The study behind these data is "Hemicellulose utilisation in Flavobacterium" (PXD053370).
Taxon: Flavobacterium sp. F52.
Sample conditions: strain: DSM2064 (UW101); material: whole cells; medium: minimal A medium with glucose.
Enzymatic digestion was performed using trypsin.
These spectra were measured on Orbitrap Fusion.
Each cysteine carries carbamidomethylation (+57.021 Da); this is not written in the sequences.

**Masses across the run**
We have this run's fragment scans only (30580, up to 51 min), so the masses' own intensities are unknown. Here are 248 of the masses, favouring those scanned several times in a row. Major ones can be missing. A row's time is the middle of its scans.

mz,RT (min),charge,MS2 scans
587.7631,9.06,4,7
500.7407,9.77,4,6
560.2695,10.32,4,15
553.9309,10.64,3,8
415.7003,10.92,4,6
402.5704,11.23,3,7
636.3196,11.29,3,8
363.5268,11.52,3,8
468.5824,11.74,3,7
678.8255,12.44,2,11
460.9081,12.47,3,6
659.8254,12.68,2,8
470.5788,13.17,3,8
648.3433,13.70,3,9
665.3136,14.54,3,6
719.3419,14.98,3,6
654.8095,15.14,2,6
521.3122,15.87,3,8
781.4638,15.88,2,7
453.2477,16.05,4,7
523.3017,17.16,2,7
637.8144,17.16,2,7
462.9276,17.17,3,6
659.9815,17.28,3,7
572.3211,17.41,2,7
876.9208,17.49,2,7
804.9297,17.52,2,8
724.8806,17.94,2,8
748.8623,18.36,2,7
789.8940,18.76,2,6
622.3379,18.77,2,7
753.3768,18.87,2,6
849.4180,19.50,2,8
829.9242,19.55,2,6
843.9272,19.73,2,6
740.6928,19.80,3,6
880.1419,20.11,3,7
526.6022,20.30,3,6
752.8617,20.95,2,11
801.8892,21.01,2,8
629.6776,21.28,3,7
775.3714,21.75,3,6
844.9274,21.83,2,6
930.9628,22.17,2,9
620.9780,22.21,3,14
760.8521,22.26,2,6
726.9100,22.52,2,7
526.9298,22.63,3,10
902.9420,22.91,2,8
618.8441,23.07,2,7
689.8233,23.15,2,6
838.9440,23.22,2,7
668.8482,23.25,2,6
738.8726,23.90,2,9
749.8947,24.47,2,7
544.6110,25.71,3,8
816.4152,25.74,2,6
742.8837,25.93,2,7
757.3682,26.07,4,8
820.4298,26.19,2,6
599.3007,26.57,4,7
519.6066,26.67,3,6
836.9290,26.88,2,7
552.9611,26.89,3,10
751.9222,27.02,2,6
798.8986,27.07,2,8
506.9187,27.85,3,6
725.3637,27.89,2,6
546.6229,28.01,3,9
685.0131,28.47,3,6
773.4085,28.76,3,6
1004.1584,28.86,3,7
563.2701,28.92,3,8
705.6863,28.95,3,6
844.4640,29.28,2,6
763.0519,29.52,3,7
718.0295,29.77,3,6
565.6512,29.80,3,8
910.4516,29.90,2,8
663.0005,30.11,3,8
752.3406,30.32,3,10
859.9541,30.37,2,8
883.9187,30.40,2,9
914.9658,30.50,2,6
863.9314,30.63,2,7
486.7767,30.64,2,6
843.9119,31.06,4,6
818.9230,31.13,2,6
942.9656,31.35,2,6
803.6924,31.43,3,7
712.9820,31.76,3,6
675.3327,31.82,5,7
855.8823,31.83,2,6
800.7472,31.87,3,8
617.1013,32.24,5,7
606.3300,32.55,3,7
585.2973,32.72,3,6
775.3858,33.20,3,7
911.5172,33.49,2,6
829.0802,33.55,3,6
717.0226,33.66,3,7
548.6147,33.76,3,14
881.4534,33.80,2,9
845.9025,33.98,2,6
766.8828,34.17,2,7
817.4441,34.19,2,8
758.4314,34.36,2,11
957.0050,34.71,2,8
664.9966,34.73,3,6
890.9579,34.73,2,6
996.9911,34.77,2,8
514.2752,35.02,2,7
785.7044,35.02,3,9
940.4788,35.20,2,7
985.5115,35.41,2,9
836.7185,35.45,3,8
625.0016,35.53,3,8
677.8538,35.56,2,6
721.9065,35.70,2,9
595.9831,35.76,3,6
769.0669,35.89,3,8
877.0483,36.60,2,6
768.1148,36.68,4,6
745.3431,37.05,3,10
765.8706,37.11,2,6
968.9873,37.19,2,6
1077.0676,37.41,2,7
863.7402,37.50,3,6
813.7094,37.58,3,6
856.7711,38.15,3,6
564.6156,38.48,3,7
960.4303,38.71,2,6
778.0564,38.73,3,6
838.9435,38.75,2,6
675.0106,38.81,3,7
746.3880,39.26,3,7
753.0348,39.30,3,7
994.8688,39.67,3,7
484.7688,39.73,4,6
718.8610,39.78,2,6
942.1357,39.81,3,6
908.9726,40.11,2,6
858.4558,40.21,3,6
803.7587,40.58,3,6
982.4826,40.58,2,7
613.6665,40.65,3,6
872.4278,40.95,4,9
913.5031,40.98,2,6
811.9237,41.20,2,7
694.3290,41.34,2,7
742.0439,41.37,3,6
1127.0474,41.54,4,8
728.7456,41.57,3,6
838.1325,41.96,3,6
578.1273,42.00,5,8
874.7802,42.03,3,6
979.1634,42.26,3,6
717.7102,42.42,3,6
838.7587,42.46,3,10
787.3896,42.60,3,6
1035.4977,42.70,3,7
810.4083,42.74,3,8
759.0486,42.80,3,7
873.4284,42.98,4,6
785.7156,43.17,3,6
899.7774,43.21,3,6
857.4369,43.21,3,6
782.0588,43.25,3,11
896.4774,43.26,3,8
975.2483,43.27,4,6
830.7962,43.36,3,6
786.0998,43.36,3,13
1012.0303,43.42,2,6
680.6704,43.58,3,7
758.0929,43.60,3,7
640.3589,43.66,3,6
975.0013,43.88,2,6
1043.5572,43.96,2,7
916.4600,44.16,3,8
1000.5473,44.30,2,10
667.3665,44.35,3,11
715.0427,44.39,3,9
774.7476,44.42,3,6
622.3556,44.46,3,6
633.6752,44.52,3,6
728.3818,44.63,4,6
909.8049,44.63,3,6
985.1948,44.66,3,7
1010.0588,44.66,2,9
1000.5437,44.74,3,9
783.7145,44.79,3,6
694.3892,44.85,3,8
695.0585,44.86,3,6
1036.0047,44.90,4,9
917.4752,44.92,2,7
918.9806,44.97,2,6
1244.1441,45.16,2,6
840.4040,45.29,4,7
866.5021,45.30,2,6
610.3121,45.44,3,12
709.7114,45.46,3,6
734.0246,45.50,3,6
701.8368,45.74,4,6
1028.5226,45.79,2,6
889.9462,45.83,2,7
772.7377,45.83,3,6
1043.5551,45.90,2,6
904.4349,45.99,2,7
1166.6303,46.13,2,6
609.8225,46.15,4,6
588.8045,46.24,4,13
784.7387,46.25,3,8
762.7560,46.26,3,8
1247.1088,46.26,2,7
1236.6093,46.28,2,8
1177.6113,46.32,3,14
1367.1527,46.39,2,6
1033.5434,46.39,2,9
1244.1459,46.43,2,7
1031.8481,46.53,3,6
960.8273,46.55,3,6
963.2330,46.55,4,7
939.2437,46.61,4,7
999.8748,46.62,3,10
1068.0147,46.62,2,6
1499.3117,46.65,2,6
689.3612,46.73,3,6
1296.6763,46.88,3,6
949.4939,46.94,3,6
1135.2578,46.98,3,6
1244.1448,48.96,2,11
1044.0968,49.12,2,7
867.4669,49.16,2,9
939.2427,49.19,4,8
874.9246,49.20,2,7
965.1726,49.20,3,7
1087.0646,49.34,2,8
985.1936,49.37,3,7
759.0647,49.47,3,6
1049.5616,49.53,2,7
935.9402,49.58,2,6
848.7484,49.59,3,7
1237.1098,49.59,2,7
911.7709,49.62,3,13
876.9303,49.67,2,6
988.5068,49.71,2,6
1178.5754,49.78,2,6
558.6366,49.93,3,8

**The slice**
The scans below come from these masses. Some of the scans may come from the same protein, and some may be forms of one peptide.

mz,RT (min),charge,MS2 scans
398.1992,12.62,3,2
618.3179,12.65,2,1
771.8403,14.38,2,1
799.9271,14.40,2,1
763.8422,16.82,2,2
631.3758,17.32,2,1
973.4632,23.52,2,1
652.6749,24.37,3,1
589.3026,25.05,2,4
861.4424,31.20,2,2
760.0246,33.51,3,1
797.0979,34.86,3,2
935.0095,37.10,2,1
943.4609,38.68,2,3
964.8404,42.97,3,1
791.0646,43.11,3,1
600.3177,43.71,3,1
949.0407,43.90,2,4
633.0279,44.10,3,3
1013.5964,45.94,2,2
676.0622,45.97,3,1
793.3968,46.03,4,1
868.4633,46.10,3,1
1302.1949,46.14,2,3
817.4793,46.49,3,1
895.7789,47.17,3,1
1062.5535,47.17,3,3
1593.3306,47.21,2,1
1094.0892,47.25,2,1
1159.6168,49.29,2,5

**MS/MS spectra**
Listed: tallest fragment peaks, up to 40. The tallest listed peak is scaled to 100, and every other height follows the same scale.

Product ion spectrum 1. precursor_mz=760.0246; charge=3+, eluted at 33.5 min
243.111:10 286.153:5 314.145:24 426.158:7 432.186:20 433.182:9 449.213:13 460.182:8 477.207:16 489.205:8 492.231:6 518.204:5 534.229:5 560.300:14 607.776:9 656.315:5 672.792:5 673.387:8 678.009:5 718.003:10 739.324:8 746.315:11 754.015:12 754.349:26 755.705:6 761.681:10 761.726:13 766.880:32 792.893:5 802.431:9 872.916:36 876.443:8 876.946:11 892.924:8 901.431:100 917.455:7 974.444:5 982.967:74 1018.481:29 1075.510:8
Fragment ions:
- y16++, 901.431
- y17++, 982.967
- y15++, 872.916
- y13++, 766.880
- y18++, 1018.481
- prec-NH3+++, 754.349
- b4, 314.145
- b5, 477.207
- y5, 560.300
- a5, 449.213
- prec-H2O+++, 754.015
- b8, 746.315
- b3, 243.111
- y7, 802.431
- b12++, 607.776
- b5-NH3, 460.182
- y16-NH3++, 892.924
- y19++, 1075.510
- y6, 673.387
- y8, 917.455
- b6, 534.229
- y17-NH3++, 974.444
- b13-NH3++, 672.792
- a4, 286.153
Putative IDs:
  GANAYGPDPKNEFDELNEIGK - very high

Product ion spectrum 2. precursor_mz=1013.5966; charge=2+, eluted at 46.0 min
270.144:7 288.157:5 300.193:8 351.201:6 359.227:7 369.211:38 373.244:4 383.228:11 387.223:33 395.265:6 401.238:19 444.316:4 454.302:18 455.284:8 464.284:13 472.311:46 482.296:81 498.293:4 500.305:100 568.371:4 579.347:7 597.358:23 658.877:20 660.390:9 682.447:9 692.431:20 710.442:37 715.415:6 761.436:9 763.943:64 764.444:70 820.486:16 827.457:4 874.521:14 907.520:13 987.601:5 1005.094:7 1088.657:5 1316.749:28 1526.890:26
Fragment ions:
- b5, 500.305
- b5-H2O, 482.296
- y14++ M+1, 764.444
- y14++, 763.943
- a5, 472.311
- b4-H2O, 369.211
- b7, 710.442
- b4, 387.223
- y12, 1316.749
- y14, 1526.890
- b6, 597.358
- y12++, 658.877
- b7-H2O, 692.431
- internal LSSL, 401.238
- y15++, 820.486
- y8, 874.521
- y17++, 907.520
- y7, 761.436
- y6, 660.390
- a7, 682.447
- b3, 300.193
- a4, 359.227
- b6-H2O, 579.347
- internal LSS-H2O, 270.144
- y13++, 715.415
- y10, 1088.657
- y9, 987.601
- internal LSS, 288.157
- y4, 444.316
Putative IDs:
  VLSSLPLPMTIITSEAIIK - very high

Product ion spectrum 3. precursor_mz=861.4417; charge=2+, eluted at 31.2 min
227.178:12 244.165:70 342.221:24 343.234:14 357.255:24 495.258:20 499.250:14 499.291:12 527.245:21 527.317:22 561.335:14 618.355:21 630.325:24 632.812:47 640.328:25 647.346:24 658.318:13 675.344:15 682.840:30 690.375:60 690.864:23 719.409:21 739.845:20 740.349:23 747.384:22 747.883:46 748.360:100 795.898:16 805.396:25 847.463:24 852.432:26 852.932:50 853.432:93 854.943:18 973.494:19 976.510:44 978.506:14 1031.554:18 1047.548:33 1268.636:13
Fragment ions:
- y14++, 748.360
- prec-NH3++ M+1, 853.432
- y2, 244.165
- prec-NH3++, 852.932
- y9, 976.510
- y10, 1047.548
- prec-H2O++, 852.432
- a6, 647.346
- y8, 847.463
- y14-NH3++ M+1, 740.349
- y7, 719.409
- y6, 618.355
- b5-NH3, 495.258
- y14-NH3++, 739.845
- y15-H2O++, 795.898
- b6, 675.344
- y3, 343.234
- y5, 561.335
- b6-NH3, 658.318
- b2, 227.178
Putative IDs:
  LLNNGYAEQTGFAVPK - very high

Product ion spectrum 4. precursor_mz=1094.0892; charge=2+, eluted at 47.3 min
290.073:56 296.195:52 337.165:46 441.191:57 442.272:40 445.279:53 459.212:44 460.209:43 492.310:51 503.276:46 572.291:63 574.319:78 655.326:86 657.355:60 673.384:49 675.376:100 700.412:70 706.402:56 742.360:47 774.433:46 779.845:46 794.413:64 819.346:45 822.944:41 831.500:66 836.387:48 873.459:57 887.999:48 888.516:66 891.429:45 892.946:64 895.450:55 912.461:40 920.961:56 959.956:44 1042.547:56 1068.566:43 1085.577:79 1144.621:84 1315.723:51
Fragment ions:
- y6, 675.376
- b6-H2O, 655.326
- y11, 1144.621
- prec-NH3++, 1085.577
- y5, 574.319
- b5, 572.291
- y6-H2O, 657.355
- b4-H2O, 441.191
- b8, 873.459
- b7-H2O, 742.360
- y4, 503.276
- y7, 774.433
- b4, 459.212
- b9-H2O, 912.461
Putative IDs:
  TDELLTSLGIGEALVTALNEK - high
  TDEIITSLGIGEALVTALNEK - very low

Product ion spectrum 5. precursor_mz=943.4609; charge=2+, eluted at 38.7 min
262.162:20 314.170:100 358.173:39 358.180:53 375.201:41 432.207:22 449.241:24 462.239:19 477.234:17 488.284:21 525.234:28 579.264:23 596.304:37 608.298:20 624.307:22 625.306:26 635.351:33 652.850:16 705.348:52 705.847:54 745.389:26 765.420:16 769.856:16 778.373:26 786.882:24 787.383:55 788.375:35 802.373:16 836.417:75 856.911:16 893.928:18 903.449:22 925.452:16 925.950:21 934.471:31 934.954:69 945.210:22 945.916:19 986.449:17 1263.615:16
Fragment ions:
- b3, 314.170
- y13++, 836.417
- prec-NH3++, 934.954
- y11++ M+1, 705.847
- y11++, 705.348
- y3, 375.201
- y3-NH3, 358.173
- a5, 596.304
- y5, 635.351
- prec-H2O++, 934.471
- internal DVYF, 525.234
- y12-NH3++, 778.373
- y12++, 786.882
- a4, 449.241
- b5, 624.307
- y4, 488.284
- y14++, 893.928
- b4, 477.234
- b8, 986.449
Putative IDs:
  VDVYFFNTHQFINNK - very high

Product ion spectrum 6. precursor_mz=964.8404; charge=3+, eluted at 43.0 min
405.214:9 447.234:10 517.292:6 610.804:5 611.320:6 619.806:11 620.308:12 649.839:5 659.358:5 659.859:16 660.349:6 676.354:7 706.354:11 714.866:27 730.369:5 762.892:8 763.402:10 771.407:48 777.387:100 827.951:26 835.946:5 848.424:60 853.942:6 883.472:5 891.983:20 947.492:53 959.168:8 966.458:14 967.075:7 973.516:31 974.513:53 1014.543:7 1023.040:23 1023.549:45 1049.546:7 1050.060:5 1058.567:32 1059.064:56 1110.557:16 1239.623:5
Fragment ions:
- y7, 777.387
- y8, 848.424
- b19++ M+1, 1059.064
- y9, 947.492
- b14++, 771.407
- b18++ M+1, 1023.549
- b19++, 1058.567
- b17++, 973.516
- b13++, 714.866
- b15++, 827.951
- b18++, 1023.040
- b16++, 891.983
- y10, 1110.557
- y11++ M+1, 620.308
- y11++, 619.806
- b13-NH3++, 706.354
- internal LQY, 405.214
- b14-NH3++, 762.892
- prec-NH3+++, 959.168
- y12++, 676.354
- b19-H2O++, 1049.546
- b18-NH3++, 1014.543
- y15++, 853.942
- y11-H2O++, 610.804
- b16-NH3++, 883.472
- b19-NH3++, 1050.060
Putative IDs:
  EVTTQSGKIEINQLLQYVAPSFNANK - high

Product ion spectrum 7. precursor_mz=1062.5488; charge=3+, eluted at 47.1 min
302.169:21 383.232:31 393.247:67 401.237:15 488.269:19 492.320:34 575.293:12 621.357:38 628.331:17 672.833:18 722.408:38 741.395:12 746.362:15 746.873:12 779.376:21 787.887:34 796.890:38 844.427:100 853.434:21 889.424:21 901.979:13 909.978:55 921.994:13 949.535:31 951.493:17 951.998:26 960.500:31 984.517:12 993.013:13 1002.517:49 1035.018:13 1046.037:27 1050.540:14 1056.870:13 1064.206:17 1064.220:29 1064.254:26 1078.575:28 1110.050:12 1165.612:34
Fragment ions:
- y3, 393.247
- b10, 1002.517
- y6, 722.408
- y5, 621.357
- y4, 492.320
- y10, 1165.612
- b4-H2O, 383.232
- y8, 949.535
- y9, 1078.575
- b9, 889.424
- b3, 302.169
- b5, 488.269
- b7-H2O, 628.331
- b4, 401.237
- prec-NH3+++, 1056.870
- b6, 575.293
- b10-H2O, 984.517
Putative IDs:
  SITVSSANEIVENFTLITTSENLTEVFVK - high

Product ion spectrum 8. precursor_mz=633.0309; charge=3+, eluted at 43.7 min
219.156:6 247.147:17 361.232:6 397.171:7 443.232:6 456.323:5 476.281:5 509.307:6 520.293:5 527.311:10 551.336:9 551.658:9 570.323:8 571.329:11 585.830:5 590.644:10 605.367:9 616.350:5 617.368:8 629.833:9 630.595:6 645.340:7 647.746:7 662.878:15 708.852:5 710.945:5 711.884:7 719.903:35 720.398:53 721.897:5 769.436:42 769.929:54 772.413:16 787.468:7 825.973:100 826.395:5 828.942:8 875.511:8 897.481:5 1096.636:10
Fragment ions:
- y14++, 825.973
- y12++ M+1, 720.398
- y13++, 769.436
- y12++, 719.903
- b2, 247.147
- y11++, 662.878
- y9, 1096.636
- y10++, 605.367
- y15++, 875.511
- y4, 570.323
Putative IDs:
  FVLVNDLGLDKIFIYK - very high

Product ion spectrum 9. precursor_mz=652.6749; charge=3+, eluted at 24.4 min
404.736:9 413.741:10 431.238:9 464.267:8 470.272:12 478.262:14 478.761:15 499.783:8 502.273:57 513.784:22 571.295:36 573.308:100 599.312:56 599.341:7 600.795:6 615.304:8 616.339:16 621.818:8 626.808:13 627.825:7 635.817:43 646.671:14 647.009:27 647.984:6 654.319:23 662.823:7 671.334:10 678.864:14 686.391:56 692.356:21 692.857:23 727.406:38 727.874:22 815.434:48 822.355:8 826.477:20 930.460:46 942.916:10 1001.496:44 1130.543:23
Fragment ions: none made
Putative IDs: no confident match

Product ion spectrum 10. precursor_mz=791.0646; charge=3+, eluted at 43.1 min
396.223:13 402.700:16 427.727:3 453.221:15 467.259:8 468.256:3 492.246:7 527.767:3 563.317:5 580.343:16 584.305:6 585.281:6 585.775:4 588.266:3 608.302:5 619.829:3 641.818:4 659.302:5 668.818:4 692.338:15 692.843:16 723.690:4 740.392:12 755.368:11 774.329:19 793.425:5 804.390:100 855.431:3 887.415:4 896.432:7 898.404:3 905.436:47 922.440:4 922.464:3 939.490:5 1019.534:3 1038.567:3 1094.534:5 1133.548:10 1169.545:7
Fragment ions:
- y7, 804.390
- y8, 905.436
- b6, 580.343
- y7++, 402.700
- y8++, 453.221
- internal LPAN, 396.223
- y7-CH4SO, 740.392
- y10, 1133.548
- b5, 467.259
- y16++, 896.432
- internal PANLPD, 608.302
- b6-NH3, 563.317
- internal PDFVEA, 659.302
- b9, 939.490
- internal PDFVE, 588.266
- b9-NH3, 922.464
- b10, 1038.567
Putative IDs:
  ALPANLPDFVEADITPLEM(+15.99)GNK - high

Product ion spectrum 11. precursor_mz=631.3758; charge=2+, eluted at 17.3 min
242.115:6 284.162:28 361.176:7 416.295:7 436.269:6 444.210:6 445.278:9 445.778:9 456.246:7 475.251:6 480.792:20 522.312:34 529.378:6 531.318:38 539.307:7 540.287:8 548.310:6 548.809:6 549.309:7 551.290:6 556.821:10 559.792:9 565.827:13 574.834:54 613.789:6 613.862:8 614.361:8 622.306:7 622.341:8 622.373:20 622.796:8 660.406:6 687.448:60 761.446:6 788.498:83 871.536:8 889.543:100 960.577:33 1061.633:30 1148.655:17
Fragment ions:
- y8, 889.543
- y7, 788.498
- y6, 687.448
- y11++, 574.834
- y10++, 531.318
- y10-H2O++, 522.312
- y9, 960.577
- y10, 1061.633
- b3-H2O, 284.162
- y9++, 480.792
- prec-H2O++, 622.373
- y11, 1148.655
- y11-H2O++, 565.827
- y8++ M+1, 445.778
- y8++, 445.278
- y8-H2O, 871.536
- y3, 416.295
- b5-H2O, 456.246
- b11-H2O++, 549.309
- y8-H2O++, 436.269
- y4, 529.378
Putative IDs:
  ISTATTGTILRK - very high

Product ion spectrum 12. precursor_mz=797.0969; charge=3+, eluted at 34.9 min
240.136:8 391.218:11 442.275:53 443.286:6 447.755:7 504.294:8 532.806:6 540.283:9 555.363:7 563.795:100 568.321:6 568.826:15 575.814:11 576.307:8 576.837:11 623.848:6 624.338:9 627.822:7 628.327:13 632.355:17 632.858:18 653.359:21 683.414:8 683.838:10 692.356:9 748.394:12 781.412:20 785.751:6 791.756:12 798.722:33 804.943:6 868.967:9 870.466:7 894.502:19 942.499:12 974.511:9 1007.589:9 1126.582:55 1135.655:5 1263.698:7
Fragment ions:
- y11++, 563.795
- y11, 1126.582
- y4, 442.275
- b6, 653.359
- b7, 781.412
- b8, 894.502
- b12++ M+1, 632.858
- b12++, 632.355
- y9, 942.499
- y15++, 748.394
- b7++, 391.218
- b19++, 974.511
- b9, 1007.589
- y17++, 868.967
- b5, 540.283
- b2-H2O, 240.136
- b9++, 504.294
- y6, 683.414
- y12++, 627.822
- b12, 1263.698
- b8++, 447.755
- y5, 555.363
- b12-NH3++, 623.848
- b11++, 568.321
- y16++, 804.943
- b10++, 532.806
- b11, 1135.655
Putative IDs:
  EKNPAIQIIGAQPSDGSQIPGIR - very high

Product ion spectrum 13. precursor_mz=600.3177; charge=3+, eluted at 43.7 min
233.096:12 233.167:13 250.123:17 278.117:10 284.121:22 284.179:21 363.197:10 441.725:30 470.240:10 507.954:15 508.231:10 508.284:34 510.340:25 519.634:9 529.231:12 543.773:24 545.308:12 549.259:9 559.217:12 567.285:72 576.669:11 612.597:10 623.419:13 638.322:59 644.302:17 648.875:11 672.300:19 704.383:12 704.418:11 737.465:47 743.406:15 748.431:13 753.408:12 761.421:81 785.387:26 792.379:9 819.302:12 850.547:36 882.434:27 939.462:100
Fragment ions:
- y14++, 761.421
- y6, 737.465
- y7, 850.547
- y4, 510.340
- internal PEG, 284.121
- a2, 250.123
- y14+++, 507.954
- y5, 623.419
- y13-NH3++, 704.383
- internal PEGMSG, 559.217
- b8-NH3, 819.302
- b2, 278.117
Putative IDs:
  YNPEGMSGIINIILHK - high

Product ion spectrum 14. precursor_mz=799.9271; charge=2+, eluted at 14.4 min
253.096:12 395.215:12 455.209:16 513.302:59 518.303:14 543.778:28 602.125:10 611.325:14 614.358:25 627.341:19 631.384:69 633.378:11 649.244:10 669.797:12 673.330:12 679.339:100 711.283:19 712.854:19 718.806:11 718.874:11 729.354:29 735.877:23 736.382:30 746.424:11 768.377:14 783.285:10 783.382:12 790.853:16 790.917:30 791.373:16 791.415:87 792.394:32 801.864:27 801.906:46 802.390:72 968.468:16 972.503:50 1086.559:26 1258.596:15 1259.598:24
Fragment ions:
- y12++, 679.339
- prec-NH3++, 791.415
- y5, 631.384
- b5, 513.302
- y8, 972.503
- y13++ M+1, 736.382
- prec-H2O++, 790.917
- y9++, 543.778
- y9, 1086.559
- y5-NH3, 614.358
- y13++, 735.877
- b6, 627.341
- internal PEDI, 455.209
- b9, 968.468
- y11, 1258.596
- y4, 518.303
- y6, 746.424
Putative IDs:
  KIVGDNPEDIKNTR - very high

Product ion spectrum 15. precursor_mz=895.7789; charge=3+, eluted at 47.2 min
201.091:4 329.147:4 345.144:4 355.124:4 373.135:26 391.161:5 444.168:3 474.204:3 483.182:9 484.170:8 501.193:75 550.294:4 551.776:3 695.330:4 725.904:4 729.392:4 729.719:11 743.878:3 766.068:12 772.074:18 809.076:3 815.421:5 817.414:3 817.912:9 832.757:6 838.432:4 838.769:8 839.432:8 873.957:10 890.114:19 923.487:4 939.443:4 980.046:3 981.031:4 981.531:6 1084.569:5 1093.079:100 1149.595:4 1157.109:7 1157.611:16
Fragment ions:
- y19++, 1093.079
- b5, 501.193
- b4, 373.135
- prec-NH3+++, 890.114
- y20++ M+1, 1157.611
- y15++, 873.957
- b5-H2O, 483.182
- b5-NH3, 484.170
- y22+++ M+1, 838.769
- y20++, 1157.109
- y19-NH3++, 1084.569
- internal FNE, 391.161
- y6, 695.330
- y22+++, 838.432
- b4-H2O, 355.124
- internal AEQ, 329.147
- y16++, 923.487
- b9, 939.443
- y13++, 743.878
- y14++, 817.414
Putative IDs:
  GDAEQPELVIFIDEAHLIFNEASK - high

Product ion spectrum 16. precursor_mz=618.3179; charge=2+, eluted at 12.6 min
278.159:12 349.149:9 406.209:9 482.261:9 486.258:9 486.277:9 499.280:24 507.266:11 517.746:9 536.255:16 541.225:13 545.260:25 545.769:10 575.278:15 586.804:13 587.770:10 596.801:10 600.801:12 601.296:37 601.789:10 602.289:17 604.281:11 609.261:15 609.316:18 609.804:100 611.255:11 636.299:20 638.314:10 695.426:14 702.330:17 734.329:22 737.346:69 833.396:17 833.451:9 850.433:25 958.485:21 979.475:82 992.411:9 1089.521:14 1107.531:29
Fragment ions:
- prec-NH3++, 609.804
- y9, 979.475
- y7, 737.346
- y10, 1107.531
- y8, 850.433
- b10++, 545.260
- b4, 499.280
- b9, 958.485
- y6, 636.299
- prec-H2O++, 609.316
- y8-NH3, 833.396
- b10-H2O++, 536.255
- b10, 1089.521
- y5, 507.266
- b4-NH3, 482.261
- y4, 406.209
Putative IDs:
  KQEITETGAMK - very high

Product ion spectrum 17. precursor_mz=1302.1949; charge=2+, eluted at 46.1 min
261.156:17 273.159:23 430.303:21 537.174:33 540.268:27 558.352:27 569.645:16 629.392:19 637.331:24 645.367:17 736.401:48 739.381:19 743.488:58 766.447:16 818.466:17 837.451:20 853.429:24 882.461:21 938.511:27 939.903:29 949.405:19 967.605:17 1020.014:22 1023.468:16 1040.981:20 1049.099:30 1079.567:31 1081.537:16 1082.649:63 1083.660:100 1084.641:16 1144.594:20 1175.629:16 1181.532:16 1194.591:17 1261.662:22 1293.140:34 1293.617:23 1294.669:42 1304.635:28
Fragment ions:
- y11, 1082.649
- b7, 736.401
- b10, 1079.567
- y5, 558.352
- b6, 637.331
- y4, 430.303
- b8, 837.451
- y6, 629.392
- y10-H2O, 967.605
Putative IDs:
  GVGIYFVTQNPMDVPSGVLAQLGLK - moderate
  GVGLYFVTQNPMDVPSGVLAQLGLK - very low

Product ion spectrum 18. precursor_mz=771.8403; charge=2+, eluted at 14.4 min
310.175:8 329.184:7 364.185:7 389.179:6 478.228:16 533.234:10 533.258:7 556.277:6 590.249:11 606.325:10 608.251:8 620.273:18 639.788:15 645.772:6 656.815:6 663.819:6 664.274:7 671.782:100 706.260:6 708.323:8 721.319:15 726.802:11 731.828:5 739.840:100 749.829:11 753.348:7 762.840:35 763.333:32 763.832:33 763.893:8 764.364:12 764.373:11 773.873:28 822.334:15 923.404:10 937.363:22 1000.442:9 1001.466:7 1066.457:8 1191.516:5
Fragment ions:
- prec-CH4SO++, 739.840
- y10++, 671.782
- prec-H2O++, 762.840
- prec-NH3++ M+1, 763.832
- prec-NH3++, 763.333
- y7, 937.363
- y4, 620.273
- b4, 478.228
- y11++, 721.319
- y6, 822.334
- y10-CH4SO++, 639.788
- y9++, 590.249
- b8, 923.404
- b5, 606.325
- y8++, 533.234
- b10-H2O++, 608.251
- y2, 310.175
- b3, 364.185
- y4-CH4SO, 556.277
Putative IDs:
  TVYNKDSDYM(+15.99)YK - very high

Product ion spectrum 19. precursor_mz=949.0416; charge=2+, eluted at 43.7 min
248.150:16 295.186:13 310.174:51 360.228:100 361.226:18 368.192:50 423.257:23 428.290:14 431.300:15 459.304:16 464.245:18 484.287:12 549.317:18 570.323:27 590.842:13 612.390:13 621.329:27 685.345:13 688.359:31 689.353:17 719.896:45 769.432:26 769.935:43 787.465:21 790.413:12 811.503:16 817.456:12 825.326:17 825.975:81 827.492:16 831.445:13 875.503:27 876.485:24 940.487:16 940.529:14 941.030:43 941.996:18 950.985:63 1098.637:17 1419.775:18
The same neutral mass as scan 8, in a different charge state and at about the same time. Shared peaks include scan 8's y4, y12++, y13++, y14++ and y15++.
Fragment ions:
- b3, 360.228
- y14++, 825.975
- y2, 310.174
- y12++, 719.896
- y13++ M+1, 769.935
- b6, 688.359
- y4, 570.323
- y15++, 875.503
- y13++, 769.432
- y3, 423.257
- y6, 811.503
- prec-NH3++, 940.529
- y14-NH3++, 817.456
Putative IDs:
  FVLVNDLGLDKIFIYK - very high

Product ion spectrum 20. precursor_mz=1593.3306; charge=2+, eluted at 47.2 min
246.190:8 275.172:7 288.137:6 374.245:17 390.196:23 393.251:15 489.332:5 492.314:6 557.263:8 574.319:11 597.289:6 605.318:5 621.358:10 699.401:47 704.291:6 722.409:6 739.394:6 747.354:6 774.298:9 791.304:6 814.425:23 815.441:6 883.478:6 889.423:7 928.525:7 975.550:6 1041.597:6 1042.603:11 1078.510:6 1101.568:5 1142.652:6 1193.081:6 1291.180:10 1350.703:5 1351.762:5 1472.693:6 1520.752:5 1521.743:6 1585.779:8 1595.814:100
Same neutral mass as scan 7, in a different charge state and at about the same time. Recurring here: that scan's b9, y3, y4, y5 and y6.
Fragment ions:
- y3, 393.251
- y5, 621.358
- b9, 889.423
- y4, 492.314
- y6, 722.409
- y12-NH3, 1350.703
- b11, 1101.568
Putative IDs:
  SITVSSANEIVENFTLITTSENLTEVFVK - low

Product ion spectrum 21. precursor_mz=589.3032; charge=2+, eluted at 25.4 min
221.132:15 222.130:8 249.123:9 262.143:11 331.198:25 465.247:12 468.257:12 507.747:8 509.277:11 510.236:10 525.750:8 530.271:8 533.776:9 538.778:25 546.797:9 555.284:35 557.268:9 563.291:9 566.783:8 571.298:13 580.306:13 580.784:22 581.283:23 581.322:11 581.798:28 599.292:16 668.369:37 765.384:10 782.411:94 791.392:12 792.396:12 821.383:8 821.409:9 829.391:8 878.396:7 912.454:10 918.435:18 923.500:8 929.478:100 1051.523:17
Fragment ions:
- y8, 929.478
- y7, 782.411
- y6, 668.369
- y5, 555.284
- y3, 331.198
- y9++, 538.778
- prec-NH3++ M+1, 581.283
- prec-NH3++, 580.784
- a2, 221.132
- prec-H2O++, 580.306
- y8++, 465.247
- y4, 468.257
- y8-NH3, 912.454
- b4, 510.236
- y7-NH3, 765.384
- b2, 249.123
- y9-NH3++, 530.271
- b7-H2O, 829.391
- b9-NH3++, 507.747
Putative IDs:
  TFFNLSHPSK - very high

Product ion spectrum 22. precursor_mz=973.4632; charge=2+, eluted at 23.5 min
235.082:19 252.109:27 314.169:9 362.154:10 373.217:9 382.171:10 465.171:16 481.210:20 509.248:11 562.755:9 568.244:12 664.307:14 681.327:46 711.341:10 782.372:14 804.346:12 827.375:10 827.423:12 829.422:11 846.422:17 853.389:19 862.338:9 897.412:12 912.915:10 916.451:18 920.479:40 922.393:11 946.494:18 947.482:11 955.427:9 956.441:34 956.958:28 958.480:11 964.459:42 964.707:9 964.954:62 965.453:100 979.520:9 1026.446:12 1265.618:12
Fragment ions:
- prec-NH3++ M+1, 965.453
- prec-NH3++, 964.954
- b6, 681.327
- prec-H2O++, 964.459
- y8, 920.479
- b2, 252.109
- b4, 481.210
- b2-NH3, 235.082
- y16++, 916.451
- b6-NH3, 664.307
- b7, 782.372
- b9, 1026.446
- y11, 1265.618
- b5, 568.244
- b8, 897.412
- b3-H2O, 362.154
Putative IDs:
  NHQTSITDEPLTSNNFK - very high

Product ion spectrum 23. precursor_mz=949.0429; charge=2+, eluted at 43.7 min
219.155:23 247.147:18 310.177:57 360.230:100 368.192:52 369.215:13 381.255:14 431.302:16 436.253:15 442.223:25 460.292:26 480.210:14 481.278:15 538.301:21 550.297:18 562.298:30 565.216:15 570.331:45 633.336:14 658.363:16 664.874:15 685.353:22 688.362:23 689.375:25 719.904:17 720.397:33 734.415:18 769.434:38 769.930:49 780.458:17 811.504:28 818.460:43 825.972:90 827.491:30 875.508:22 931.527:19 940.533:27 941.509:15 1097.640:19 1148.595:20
The same neutral mass as scan 8, in a different charge state and at about the same time. Shared peaks include that scan's b2, y4, y12++, y13++, y14++ and y15++.
Fragment ions:
- b3, 360.230
- y14++, 825.972
- y2, 310.177
- y13++ M+1, 769.930
- y4, 570.331
- y13++, 769.434
- y6, 811.504
- prec-NH3++, 940.533
- b6, 688.362
- y15++, 875.508
- b2, 247.147
- y12++, 719.904
Putative IDs:
  FVLVNDLGLDKIFIYK - very high

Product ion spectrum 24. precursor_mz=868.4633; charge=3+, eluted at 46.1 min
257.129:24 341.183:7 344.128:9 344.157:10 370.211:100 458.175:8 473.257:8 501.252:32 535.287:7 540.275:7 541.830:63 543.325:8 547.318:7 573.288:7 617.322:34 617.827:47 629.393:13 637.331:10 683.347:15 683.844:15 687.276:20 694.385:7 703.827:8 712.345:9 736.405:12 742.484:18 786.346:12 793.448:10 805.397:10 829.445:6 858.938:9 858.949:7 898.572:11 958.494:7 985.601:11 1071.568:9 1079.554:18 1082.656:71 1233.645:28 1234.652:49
Fragment ions:
- internal AQLG, 370.211
- y11, 1082.656
- y11++, 541.830
- y7, 742.484
- b10, 1079.554
- y6, 629.393
- b7, 736.405
- y9, 898.572
- y10, 985.601
- internal TQN, 344.157
- b6, 637.331
- internal PMD, 344.128
- internal VPSG, 341.183
Putative IDs:
  GVGIYFVTQNPMDVPSGVLAQLGLK - moderate
  GVGLYFVTQNPMDVPSGVLAQLGLK - very low

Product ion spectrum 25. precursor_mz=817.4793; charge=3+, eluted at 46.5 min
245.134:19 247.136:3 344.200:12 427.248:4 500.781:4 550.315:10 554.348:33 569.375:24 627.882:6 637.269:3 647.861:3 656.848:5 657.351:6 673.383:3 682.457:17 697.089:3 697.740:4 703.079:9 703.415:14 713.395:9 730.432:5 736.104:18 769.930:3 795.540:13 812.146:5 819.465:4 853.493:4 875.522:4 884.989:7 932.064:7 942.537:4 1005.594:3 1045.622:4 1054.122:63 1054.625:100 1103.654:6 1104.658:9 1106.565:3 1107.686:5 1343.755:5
Fragment ions:
- y18++ M+1, 1054.625
- y18++, 1054.122
- y10++, 554.348
- y5, 569.375
- b2, 245.134
- y19+++, 736.104
- y6, 682.457
- y18+++ M+1, 703.415
- y7, 795.540
- b3, 344.200
- y18+++, 703.079
- b15++, 884.989
- y16++, 932.064
- y11++, 627.882
- y19++, 1103.654
- b11, 1343.755
- y10, 1107.686
- y15++, 875.522
- y18-NH3++, 1045.622
- y17++, 1005.594
Putative IDs:
  LMVPFIRPEIFPSQILPLLAR - very high

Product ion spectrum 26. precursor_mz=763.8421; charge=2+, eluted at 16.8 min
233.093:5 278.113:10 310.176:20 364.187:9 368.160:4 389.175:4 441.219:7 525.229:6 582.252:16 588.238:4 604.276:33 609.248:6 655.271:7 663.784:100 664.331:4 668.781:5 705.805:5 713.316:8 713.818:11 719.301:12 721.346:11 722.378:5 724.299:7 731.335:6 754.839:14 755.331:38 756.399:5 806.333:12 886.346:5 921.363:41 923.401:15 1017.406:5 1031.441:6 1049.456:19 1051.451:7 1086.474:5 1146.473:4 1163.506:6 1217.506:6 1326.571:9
Against scan 18, this peptide measures about 16.00 Da lighter. The peaks in common include scan 18's b3, b8 and y2. Shifted by that mass, divided by the ion's charge: scan 18's y4 to 604.276, y6 to 806.333, y7 to 921.363, y8++ to 525.229, y9++ to 582.252.
Fragment ions:
- y10++, 663.784
- y7, 921.363
- prec-NH3++, 755.331
- y4, 604.276
- y2, 310.176
- y8, 1049.456
- y9++, 582.252
- b8, 923.401
- prec-H2O++, 754.839
- y6, 806.333
- y5, 719.301
- y11++ M+1, 713.818
- b6, 721.346
- internal YN, 278.113
- y10, 1326.571
- b3, 364.187
- y11++, 713.316
- y10-NH3++, 655.271
- y3, 441.219
- y9, 1163.506
- y8-H2O, 1031.441
- b10, 1217.506
- y8++, 525.229
- b10++, 609.248
- b9, 1086.474
- y9-NH3, 1146.473
Putative IDs:
  TVYNKDSDYMYK - very high

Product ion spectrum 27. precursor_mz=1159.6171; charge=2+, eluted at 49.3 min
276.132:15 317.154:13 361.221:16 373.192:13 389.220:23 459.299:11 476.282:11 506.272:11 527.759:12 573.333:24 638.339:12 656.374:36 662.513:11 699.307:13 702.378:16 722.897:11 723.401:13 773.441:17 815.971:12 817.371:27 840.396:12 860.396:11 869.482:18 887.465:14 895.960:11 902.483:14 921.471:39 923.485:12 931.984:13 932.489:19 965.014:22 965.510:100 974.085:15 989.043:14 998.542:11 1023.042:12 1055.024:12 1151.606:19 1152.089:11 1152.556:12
Fragment ions:
- b9, 932.489
- y15-NH3++, 902.483
- y5, 638.339
- y8, 998.542
Putative IDs:
  VIGNNFSSLIQFVNFYTNLK - low
  GFALPAVNVTGSSTINGVLETAAK at M+1 - very low

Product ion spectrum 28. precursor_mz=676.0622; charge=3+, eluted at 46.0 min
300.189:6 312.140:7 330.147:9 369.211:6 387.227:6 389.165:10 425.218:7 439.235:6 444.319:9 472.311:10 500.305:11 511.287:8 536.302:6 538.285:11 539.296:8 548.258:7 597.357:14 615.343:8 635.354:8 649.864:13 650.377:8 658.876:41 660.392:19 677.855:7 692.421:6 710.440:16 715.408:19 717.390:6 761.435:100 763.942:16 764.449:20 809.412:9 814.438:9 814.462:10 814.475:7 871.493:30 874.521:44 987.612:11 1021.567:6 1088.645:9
Same neutral mass as scan 2, at another charge and at about the same time. The peaks in common include scan 2's y6, y7, y8, y9, y10, y12++, y13++ and y14++.
Fragment ions:
- y7, 761.435
- y8, 874.521
- y12++, 658.876
- y14++ M+1, 764.449
- y13++, 715.408
- y6, 660.392
- y14++, 763.942
- b7, 710.440
- b6, 597.357
- y12-H2O++, 649.864
- y9, 987.612
- b5, 500.305
- internal TSEA, 389.165
- a5, 472.311
- y4, 444.319
- y10, 1088.645
- internal PMT, 330.147
- b3, 300.189
- b7-H2O, 692.421
- b4, 387.227
- b10-H2O, 1021.567
- internal PLPM, 439.235
- b4-H2O, 369.211
Putative IDs:
  VLSSLPLPMTIITSEAIIK - very high

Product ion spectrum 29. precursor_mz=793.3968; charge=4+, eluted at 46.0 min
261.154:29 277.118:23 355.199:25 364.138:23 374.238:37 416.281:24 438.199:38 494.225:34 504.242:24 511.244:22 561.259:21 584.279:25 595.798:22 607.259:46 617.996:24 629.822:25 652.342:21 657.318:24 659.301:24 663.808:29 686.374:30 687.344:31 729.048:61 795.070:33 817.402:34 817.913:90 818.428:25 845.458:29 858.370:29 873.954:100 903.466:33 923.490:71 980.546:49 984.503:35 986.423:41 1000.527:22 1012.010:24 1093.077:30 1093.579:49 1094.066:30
Compared with scan 15, this peptide measures about 485.24 Da heavier. Shared peaks include that scan's y14++, y15++, y16++ and y19++. Moved by the same mass: that scan's b4 to 858.370 (b8 here), b5 to 986.423 (b9 here).
Fragment ions:
- y15++, 873.954
- y16++, 923.490
- y19+++, 729.048
- y19++ M+1, 1093.579
- b9, 986.423
- y14++, 817.402
- y12++, 687.344
- y19++, 1093.077
- b8, 858.370
- internal PEK, 355.199
- y11++, 629.822
- internal IFNE, 504.242
Putative IDs:
  MPEKGDAEQPELVIFIDEAHLIFNEASK - high

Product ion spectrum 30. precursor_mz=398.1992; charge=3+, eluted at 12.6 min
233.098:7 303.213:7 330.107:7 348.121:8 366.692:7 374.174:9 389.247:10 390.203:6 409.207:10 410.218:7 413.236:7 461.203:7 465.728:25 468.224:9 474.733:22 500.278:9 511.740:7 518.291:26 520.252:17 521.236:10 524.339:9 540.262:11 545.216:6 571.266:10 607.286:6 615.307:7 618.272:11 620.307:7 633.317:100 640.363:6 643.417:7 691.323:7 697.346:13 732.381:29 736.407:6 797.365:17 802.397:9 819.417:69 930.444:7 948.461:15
Fragment ions:
- y5, 633.317
- y7, 819.417
- y6, 732.381
- y4, 518.291
- y8-H2O++, 465.728
- y8++, 474.733
- y8, 948.461
- y9++, 540.262
- y3, 389.247
- y4-H2O, 500.278
- b3, 374.174
- y7-NH3, 802.397
- internal MES, 348.121
- y5-H2O, 615.307
- y7++, 410.218
- y8-H2O, 930.444
- b4, 461.203
- y6++, 366.692
- internal MES-H2O, 330.107
Putative IDs:
  LMESVDENKK - very high

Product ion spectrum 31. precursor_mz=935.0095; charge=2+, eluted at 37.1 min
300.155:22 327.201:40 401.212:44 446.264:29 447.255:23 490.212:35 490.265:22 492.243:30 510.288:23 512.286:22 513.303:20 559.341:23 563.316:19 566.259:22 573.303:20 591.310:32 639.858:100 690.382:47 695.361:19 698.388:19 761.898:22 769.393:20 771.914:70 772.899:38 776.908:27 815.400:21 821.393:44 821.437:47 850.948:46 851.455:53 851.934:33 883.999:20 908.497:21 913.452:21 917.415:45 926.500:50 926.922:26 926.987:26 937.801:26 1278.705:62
Fragment ions:
- y12++, 639.858
- y14++, 771.914
- y12, 1278.705
- prec-NH3++, 926.500
- y13++, 690.382
- y15++, 821.437
- b3, 327.201
- b5, 591.310
- y4, 446.264
- b14++, 776.908
- y5, 559.341
- internal ELG, 300.155
- b4, 490.265
- b5-H2O, 573.303
- a5, 563.316
Putative IDs:
  NLVYTPN(+0.98)AHTVVIELGK - moderate

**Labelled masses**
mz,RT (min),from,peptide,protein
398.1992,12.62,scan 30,LMESVDENKK,-
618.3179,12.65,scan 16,KQEITETGAMK,-
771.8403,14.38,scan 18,TVYNKDSDYM(+15.99)YK,-
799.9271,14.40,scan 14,KIVGDNPEDIKNTR,-
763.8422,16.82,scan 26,TVYNKDSDYMYK,-
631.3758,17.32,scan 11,ISTATTGTILRK,Putative ATPase (A0A444W0E2)
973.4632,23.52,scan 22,NHQTSITDEPLTSNNFK,-
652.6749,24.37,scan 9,unassigned,-
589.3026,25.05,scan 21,TFFNLSHPSK,-
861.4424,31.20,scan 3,LLNNGYAEQTGFAVPK,-
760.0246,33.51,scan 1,GANAYGPDPKNEFDELNEIGK,-
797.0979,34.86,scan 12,EKNPAIQIIGAQPSDGSQIPGIR,-
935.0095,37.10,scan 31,NLVYTPN(+0.98)AHTVVIELGK (uncertain),"rplY, if the peptide is right"
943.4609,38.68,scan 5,VDVYFFNTHQFINNK,-
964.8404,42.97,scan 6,EVTTQSGKIEINQLLQYVAPSFNANK,-
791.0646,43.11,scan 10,ALPANLPDFVEADITPLEM(+15.99)GNK,rplY
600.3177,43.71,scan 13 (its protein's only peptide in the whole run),YNPEGMSGIINIILHK,"TonB-dependent receptor, plug (A0A444VT04) (rests on one peptide)"
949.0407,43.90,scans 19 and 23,FVLVNDLGLDKIFIYK,-
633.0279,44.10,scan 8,FVLVNDLGLDKIFIYK,-
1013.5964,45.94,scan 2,VLSSLPLPMTIITSEAIIK,-
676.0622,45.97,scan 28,VLSSLPLPMTIITSEAIIK,-
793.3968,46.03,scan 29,MPEKGDAEQPELVIFIDEAHLIFNEASK,Putative ATPase (A0A444W0E2)
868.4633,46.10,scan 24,GVGIYFVTQNPMDVPSGVLAQLGLK (I or L uncertain),Putative ATPase (A0A444W0E2)
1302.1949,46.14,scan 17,GVGIYFVTQNPMDVPSGVLAQLGLK (I or L uncertain),Putative ATPase (A0A444W0E2)
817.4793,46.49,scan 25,LMVPFIRPEIFPSQILPLLAR,-
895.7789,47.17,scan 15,GDAEQPELVIFIDEAHLIFNEASK,Putative ATPase (A0A444W0E2)
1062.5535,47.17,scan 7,SITVSSANEIVENFTLITTSENLTEVFVK,-
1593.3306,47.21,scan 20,SITVSSANEIVENFTLITTSENLTEVFVK (uncertain),-
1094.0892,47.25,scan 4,TDELLTSLGIGEALVTALNEK,Putative ATPase (A0A444W0E2)
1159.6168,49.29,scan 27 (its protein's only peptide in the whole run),VIGNNFSSLIQFVNFYTNLK (uncertain),"Competence protein (A0A246G940), if the peptide is right (rests on one peptide)"

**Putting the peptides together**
- Scans 4, 11, 15, 17, 24 and 29: 5 peptides of Putative ATPase (NU08_1500, A0A444W0E2, Flavobacterium anhuiense). These scans cover residues 199-210, 274-301, 318-342 and 373-393 of its 505 residues.